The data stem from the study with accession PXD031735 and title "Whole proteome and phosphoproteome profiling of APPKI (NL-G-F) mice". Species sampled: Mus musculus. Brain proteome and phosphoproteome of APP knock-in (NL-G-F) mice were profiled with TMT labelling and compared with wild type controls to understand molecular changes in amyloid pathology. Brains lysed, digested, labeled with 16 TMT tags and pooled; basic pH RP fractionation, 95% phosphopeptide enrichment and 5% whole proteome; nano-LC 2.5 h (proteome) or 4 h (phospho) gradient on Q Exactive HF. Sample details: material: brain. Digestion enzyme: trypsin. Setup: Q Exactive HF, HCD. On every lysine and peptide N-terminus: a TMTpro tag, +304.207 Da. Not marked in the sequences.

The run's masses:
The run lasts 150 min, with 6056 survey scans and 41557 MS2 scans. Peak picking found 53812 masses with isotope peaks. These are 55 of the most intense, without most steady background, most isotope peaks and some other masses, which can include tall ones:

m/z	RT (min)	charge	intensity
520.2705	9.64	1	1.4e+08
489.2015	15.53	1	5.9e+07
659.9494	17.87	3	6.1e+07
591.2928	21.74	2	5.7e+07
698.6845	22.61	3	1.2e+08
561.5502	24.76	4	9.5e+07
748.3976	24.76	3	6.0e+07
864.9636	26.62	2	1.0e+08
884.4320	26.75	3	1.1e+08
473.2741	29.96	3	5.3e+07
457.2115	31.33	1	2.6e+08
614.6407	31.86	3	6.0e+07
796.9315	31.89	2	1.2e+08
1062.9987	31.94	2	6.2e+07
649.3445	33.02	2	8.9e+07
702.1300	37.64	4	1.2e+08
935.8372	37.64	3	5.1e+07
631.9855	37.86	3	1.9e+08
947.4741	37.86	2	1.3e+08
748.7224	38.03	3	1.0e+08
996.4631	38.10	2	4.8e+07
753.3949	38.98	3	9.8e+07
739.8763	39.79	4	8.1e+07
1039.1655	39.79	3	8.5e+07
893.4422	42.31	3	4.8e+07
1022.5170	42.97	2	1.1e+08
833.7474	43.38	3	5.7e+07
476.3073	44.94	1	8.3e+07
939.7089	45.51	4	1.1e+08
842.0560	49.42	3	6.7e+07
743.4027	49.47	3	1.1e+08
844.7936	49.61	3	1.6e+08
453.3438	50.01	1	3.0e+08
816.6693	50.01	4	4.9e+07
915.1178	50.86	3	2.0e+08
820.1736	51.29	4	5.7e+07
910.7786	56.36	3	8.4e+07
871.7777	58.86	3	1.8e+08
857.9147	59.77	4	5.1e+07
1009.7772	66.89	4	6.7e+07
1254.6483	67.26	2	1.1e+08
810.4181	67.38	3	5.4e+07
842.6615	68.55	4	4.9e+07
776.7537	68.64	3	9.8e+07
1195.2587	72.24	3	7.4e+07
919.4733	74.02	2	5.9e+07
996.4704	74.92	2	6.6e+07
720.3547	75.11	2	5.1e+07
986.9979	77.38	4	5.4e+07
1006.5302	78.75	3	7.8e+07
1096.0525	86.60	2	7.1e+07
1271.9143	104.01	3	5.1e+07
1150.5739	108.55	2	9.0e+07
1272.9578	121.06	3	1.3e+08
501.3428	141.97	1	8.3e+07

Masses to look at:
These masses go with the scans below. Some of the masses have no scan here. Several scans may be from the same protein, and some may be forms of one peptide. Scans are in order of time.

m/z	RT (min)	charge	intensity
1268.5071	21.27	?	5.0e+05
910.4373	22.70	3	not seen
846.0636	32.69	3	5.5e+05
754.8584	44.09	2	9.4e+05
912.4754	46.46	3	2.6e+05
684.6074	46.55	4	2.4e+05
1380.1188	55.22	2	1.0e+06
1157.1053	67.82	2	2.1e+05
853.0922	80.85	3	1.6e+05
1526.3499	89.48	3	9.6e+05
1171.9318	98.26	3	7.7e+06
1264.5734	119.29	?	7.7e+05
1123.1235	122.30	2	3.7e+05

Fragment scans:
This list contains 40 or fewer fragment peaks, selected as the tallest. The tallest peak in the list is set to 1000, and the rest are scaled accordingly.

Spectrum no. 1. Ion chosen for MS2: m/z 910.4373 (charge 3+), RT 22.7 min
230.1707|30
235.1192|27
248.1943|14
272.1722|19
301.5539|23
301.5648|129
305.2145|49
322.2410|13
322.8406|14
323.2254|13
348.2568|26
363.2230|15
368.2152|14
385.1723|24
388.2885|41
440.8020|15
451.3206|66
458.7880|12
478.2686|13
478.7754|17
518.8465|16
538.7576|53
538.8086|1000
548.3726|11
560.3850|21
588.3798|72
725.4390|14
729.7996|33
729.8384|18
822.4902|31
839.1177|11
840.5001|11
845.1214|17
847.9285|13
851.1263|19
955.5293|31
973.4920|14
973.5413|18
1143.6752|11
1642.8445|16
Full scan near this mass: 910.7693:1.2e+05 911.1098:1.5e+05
Peptide matches:
* VRPNS(ph)DLSNSTGQS(ph)PHHK	outside chance, 30%
* VRPNSDLSNS(ph)TGQS(ph)PHHK	outside chance, 30%
* VRPNSDLSNST(ph)GQS(ph)PHHK	outside chance, 15%
* VRPNSDLS(ph)NSTGQS(ph)PHHK	outside chance, 10%
* something unlisted	outside chance, 15%
Too few site-determining ions to place the modification firmly.
Interpreted peaks (first sequence): PH internal (235.1192); intact tag (305.2145); y3 2+ (363.2230); y1 (451.3206); b6-H3PO4 2+ (478.2686); b2 (560.3850); y2 (588.3798); y3 (725.4390); y10-H2O 2+ (729.8384); y4 (822.4902); b5-H3PO4 (840.5001); b6-H3PO4 (955.5293); b13-H3PO4 (1642.8445)

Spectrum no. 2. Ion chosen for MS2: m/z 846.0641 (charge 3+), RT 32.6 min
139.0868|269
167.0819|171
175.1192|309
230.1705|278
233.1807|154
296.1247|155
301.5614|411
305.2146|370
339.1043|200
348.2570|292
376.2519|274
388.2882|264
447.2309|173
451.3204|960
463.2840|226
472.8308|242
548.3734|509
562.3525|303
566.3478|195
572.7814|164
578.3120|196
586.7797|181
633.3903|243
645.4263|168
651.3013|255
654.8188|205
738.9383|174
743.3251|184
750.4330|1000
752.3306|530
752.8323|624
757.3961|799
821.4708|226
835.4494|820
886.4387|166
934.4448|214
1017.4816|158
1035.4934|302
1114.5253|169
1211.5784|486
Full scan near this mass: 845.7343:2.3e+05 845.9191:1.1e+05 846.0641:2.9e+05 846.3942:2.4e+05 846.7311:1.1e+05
Peptide matches:
* ASVASDPES(ph)PPGGNEPAAASGQR	secure, 98%
Interpreted peaks: y1 (175.1192); intact tag (305.2146); a1 (348.2570); b1 (376.2519); y4 (447.2309); b2 (463.2840); b3 (562.3525); b4 (633.3903); y14 2+ (654.8188); y8 (757.3961); b6 (835.4494); y9 (886.4387); y12 (1114.5253); y13 (1211.5784)

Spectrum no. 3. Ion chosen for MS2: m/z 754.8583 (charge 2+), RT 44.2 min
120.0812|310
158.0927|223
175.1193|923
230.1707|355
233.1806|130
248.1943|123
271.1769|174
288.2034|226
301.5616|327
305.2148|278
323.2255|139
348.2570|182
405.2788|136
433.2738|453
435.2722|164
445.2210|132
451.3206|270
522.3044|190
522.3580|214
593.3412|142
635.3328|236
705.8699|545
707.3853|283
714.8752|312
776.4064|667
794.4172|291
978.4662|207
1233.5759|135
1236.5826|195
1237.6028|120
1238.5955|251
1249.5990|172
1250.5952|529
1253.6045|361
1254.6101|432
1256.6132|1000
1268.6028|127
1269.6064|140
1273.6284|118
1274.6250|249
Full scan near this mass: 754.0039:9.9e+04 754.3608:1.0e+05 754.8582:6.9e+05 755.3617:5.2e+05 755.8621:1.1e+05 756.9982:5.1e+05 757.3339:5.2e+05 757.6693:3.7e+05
Peptide matches:
* QSDS(ph)NASFLR	secure, 99%
Interpreted peaks: immonium F (120.0812); y1-NH3 (158.0927); y1 (175.1193); y2-NH3 (271.1769); y2 (288.2034); intact tag (305.2148); a1 (405.2788); b1 (433.2738); y3 (435.2722); y4 (522.3044); y5 (593.3412); b3 (635.3328); parent-H3PO4 2+ (705.8699); y6 (707.3853); y7-H3PO4 (776.4064); y9-H3PO4 (978.4662)

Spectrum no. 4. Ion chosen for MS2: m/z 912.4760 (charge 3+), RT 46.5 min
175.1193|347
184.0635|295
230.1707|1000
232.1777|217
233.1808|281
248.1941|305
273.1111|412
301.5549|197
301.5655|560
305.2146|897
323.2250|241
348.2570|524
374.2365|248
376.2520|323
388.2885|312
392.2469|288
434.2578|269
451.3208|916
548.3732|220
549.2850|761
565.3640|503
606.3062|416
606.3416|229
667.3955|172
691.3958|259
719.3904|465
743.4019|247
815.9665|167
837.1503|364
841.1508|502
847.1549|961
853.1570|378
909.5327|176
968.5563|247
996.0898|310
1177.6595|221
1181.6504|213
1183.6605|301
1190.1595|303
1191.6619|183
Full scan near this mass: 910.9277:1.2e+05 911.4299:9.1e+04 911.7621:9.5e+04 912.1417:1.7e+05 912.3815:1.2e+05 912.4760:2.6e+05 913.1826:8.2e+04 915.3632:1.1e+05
Peptide matches:
* EDGIPS(ph)RKSS(ph)SSAVGGK via the M+1 peak	outside chance, 30%
* EDGIPSRKS(ph)S(ph)SSAVGGK via the M+1 peak	outside chance, 25%
* EDGIPS(ph)RKS(ph)SSSAVGGK via the M+1 peak	outside chance, 15%
* something unlisted	outside chance, 30%
Too few site-determining ions to place the modification firmly.
Interpreted peaks (first sequence): intact tag (305.2146); b1 (434.2578); y1 (451.3208); b2 (549.2850); y3 (565.3640); b3 (606.3062); a4 (691.3958); b4 (719.3904); y7 (909.5327)

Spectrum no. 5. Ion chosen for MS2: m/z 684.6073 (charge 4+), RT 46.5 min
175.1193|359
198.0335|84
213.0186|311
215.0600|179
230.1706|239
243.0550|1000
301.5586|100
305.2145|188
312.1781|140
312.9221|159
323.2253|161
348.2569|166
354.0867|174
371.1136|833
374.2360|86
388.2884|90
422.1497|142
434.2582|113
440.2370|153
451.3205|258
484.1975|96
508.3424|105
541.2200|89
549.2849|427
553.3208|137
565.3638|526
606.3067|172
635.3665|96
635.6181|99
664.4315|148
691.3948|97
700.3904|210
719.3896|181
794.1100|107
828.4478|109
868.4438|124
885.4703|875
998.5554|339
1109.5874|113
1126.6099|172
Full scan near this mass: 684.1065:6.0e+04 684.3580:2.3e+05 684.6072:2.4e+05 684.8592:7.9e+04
Peptide matches:
* EDGIPSRKSS(ph)S(ph)SAVGGK via the M+1 peak	outside chance, 10%
* EDGIPS(ph)RKSS(ph)SSAVGGK via the M+1 peak	outside chance, 10%
* EDGIPSRKS(ph)S(ph)SSAVGGK via the M+1 peak	outside chance, 10%
* EDGIPSRKS(ph)SS(ph)SAVGGK via the M+1 peak	outside chance, 10%
* something unlisted	uncertain, 60%
Too few site-determining ions to place the modification firmly.
Interpreted peaks (first sequence): intact tag (305.2145); b1 (434.2582); y1 (451.3205); y2 (508.3424); b2 (549.2849); y3 (565.3638); b3 (606.3067); y4 (664.4315); a4 (691.3948); b4 (719.3896); b6-H2O (885.4703)

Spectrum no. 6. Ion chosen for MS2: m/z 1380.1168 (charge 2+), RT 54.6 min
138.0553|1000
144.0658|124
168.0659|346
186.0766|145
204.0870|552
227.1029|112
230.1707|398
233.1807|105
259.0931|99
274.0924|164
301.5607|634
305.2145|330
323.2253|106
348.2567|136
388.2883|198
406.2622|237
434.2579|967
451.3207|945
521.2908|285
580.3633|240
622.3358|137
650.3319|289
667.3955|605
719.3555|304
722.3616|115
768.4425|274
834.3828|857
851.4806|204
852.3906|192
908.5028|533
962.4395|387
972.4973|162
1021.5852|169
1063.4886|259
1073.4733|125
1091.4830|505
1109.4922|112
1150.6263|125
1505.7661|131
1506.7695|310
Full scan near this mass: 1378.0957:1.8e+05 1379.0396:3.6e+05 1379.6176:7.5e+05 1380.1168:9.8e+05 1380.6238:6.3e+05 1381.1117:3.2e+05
Peptide matches:
* ESES(ph)DQEPEEEIGM(ox)TSEK via the M+1 peak	probable, 95%
Interpreted peaks: EP internal (227.1029); EE internal (259.0931); intact tag (305.2145); a1 (406.2622); b1 (434.2579); y1 (451.3207); b2 (521.2908); y2 (580.3633); a3 (622.3358); b3 (650.3319); y3 (667.3955); b4-H3PO4 (719.3555); y4 (768.4425); b5-H3PO4 (834.3828); y5-CH4SO (851.4806); y6-CH4SO (908.5028); b6-H3PO4 (962.4395); y6 (972.4973); y7-CH4SO (1021.5852); b7-H3PO4 (1091.4830); y8-CH4SO (1150.6263); y11-CH4SO (1505.7661); y11-CH4SO iso1 (1506.7695)

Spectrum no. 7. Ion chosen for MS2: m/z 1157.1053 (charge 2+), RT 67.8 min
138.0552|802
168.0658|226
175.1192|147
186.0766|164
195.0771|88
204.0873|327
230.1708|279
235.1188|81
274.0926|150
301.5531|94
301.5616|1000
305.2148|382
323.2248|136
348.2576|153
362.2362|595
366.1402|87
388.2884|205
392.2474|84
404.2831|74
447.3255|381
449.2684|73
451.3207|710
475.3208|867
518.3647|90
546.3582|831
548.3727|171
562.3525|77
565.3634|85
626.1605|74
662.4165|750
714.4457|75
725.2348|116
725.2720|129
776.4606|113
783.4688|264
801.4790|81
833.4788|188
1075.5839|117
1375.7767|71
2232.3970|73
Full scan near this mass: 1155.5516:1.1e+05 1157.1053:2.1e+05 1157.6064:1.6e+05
Peptide matches:
* GIAPAS(ph)PM(ox)LGNAGNPNK	secure, 99%
Interpreted peaks: intact tag (305.2148); b1 (362.2362); a2 (447.3255); y1 (451.3207); b2 (475.3208); a3 (518.3647); b3 (546.3582); y2 (565.3634); y3 (662.4165); b5 (714.4457); y4 (776.4606); b6-H3PO4 (783.4688); y5 (833.4788); y8 (1075.5839)

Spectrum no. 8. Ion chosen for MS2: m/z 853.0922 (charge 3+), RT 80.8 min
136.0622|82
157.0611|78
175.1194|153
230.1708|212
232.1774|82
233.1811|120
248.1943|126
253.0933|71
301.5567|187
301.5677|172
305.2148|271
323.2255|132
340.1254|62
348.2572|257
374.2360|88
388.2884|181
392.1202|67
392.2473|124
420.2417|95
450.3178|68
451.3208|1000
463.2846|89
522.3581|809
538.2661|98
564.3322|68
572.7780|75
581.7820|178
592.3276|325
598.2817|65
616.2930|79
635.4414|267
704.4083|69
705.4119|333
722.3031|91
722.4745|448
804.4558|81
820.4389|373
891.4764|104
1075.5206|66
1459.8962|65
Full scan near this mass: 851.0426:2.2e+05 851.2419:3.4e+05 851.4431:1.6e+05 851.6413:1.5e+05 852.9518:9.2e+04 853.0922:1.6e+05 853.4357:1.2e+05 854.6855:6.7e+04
Peptide matches:
* SAELDAS(ph)DSSSSSNLSLAK	probable, 95%
Interpreted peaks: intact tag (305.2148); b1 (392.2473); y1 (451.3208); b2 (463.2846); y2 (522.3581); a3 (564.3322); b3 (592.3276); y3 (635.4414); b4 (705.4119); y4 (722.4745); b5 (820.4389); b6 (891.4764); b8-H3PO4 (1075.5206)

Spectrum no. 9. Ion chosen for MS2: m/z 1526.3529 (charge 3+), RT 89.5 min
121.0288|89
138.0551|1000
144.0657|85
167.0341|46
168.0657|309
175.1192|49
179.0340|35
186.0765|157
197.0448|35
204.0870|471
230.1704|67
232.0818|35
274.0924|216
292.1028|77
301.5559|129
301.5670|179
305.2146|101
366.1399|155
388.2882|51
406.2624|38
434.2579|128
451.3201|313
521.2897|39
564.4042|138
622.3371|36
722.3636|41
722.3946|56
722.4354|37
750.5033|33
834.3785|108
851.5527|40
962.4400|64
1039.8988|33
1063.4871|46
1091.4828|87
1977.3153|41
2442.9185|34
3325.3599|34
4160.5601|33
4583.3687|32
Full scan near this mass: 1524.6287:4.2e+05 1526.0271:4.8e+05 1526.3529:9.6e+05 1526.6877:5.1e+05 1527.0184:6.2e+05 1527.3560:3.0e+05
Peptide matches:
* ESES(ph)DQEPEEEIGM(ox)TSEKNDETES(ph)TETSVLK via the M+1 peak	outside chance, 25%
* ESES(ph)DQEPEEEIGM(ox)TSEKNDETEST(ph)ETSVLK via the M+1 peak	outside chance, 15%
* ESES(ph)DQEPEEEIGM(ox)TSEKNDET(ph)ESTETSVLK via the M+1 peak	outside chance, 15%
* ESES(ph)DQEPEEEIGM(ox)TS(ph)EKNDETESTETSVLK via the M+1 peak	outside chance, 15%
* something unlisted	outside chance, 30%
Too few site-determining ions to place the modification firmly.
Interpreted peaks (first sequence): intact tag (305.2146); a1 (406.2624); b1 (434.2579); y1 (451.3201); b2 (521.2897); y2 (564.4042); a3 (622.3371); y4 (750.5033); b5-H3PO4 (834.3785); y5 (851.5527); b6-H3PO4 (962.4400); b7-H3PO4 (1091.4828)

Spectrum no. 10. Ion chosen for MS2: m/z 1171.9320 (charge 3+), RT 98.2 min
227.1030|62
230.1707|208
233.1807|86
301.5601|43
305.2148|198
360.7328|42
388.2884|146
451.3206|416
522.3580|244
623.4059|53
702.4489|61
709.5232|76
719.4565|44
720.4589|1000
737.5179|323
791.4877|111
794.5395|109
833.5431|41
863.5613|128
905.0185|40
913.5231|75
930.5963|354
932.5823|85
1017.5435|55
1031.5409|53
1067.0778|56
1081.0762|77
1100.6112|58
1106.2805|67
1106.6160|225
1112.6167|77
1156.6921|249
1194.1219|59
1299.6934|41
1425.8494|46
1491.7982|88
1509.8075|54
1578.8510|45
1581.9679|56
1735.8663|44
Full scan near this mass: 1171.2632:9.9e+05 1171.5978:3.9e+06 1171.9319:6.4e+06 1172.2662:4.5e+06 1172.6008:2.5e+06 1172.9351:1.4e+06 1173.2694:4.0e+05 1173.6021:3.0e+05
Peptide matches:
* KGS(ph)S(ph)EESVDEDRGLVPEPLPTAK via the M+1 peak	uncertain, 40%
* KGS(ph)SEES(ph)VDEDRGLVPEPLPTAK via the M+1 peak	uncertain, 40%
* KGSS(ph)EES(ph)VDEDRGLVPEPLPTAK via the M+1 peak	outside chance, 20%
Too few site-determining ions to place the modification firmly.
Interpreted peaks (first sequence): PE internal (227.1030); intact tag (305.2148); y4 2+ (360.7328); y1 (451.3206); y2 (522.3580); y3 (623.4059); y4-H2O (702.4489); a1 (709.5232); y4 (720.4589); b1 (737.5179); y12 2+ (791.4877); b2 (794.5395); y5 (833.5431); b3-H3PO4 (863.5613); y14 2+ (913.5231); y6 (930.5963); y8 (1156.6921); y12 (1581.9679)

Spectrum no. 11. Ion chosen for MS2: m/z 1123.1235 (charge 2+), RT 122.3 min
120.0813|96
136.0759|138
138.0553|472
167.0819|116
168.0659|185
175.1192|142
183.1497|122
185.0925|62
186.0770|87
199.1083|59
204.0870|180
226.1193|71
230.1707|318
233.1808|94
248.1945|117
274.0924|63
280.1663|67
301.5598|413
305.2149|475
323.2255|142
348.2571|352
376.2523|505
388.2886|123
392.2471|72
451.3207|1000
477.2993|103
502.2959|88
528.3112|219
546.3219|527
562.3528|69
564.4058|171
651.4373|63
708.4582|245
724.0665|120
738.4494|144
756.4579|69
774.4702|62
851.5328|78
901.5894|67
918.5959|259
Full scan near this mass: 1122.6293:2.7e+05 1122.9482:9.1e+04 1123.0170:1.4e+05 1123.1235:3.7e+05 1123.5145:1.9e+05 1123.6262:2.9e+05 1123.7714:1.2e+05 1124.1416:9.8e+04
Peptide matches:
* ATS(ph)PLIEETPIGSIK via the M+1 peak	uncertain, 60%
* ATSPLIEET(ph)PIGSIK via the M+1 peak	outside chance, 30%
Too few site-determining ions to place the modification firmly.
Interpreted peaks (first sequence): TP internal (199.1083); intact tag (305.2149); a1 (348.2571); b1 (376.2523); y1 (451.3207); b2 (477.2993); b3-H3PO4 (546.3219); y2 (564.4058); y3 (651.4373); y4 (708.4582); b5-H3PO4 (756.4579); y6 (918.5959)

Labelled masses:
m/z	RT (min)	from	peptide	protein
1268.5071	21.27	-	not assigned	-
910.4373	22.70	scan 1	VRPNS(ph)DLSNSTGQS(ph)PHHK (site uncertain)	Mark3
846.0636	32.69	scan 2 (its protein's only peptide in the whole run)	ASVASDPES(ph)PPGGNEPAAASGQR	Rnmt (rests on one peptide)
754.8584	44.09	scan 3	QSDS(ph)NASFLR	a variant or close relative of Ank2
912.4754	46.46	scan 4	EDGIPS(ph)RKSS(ph)SSAVGGK via the M+1 peak (only a guess)	Mark3, if the peptide is right
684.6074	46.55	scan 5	EDGIPSRKSS(ph)S(ph)SAVGGK via the M+1 peak (only a guess)	Mark3, if the peptide is right
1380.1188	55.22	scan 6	ESES(ph)DQEPEEEIGM(ox)TSEK via the M+1 peak	Ank2
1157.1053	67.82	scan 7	GIAPAS(ph)PM(ox)LGNAGNPNK	Mark3
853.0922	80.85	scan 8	SAELDAS(ph)DSSSSSNLSLAK	Mark3
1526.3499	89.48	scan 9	ESES(ph)DQEPEEEIGM(ox)TSEKNDETES(ph)TETSVLK via the M+1 peak (only a guess)	Ank2, if the peptide is right
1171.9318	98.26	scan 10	KGS(ph)S(ph)EESVDEDRGLVPEPLPTAK via the M+1 peak (site uncertain)	Ank2
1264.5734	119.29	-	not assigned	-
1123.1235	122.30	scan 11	ATS(ph)PLIEETPIGSIK via the M+1 peak (site uncertain)	Ank2

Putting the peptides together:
- Scans 1, 7 and 8: 3 peptides of MAP/microtubule affinity-regulating kinase 3 (Mark3, Q03141). These scans cover residues 368-404 and 464-480 of its 753 residues. Scans 4 and 5 may belong here too.
- Scans 3, 6, 10 and 11: 4 peptides of Ankyrin-2 (Ank2, Q8C8R3) or of its close relatives. Scan 9 may belong here too.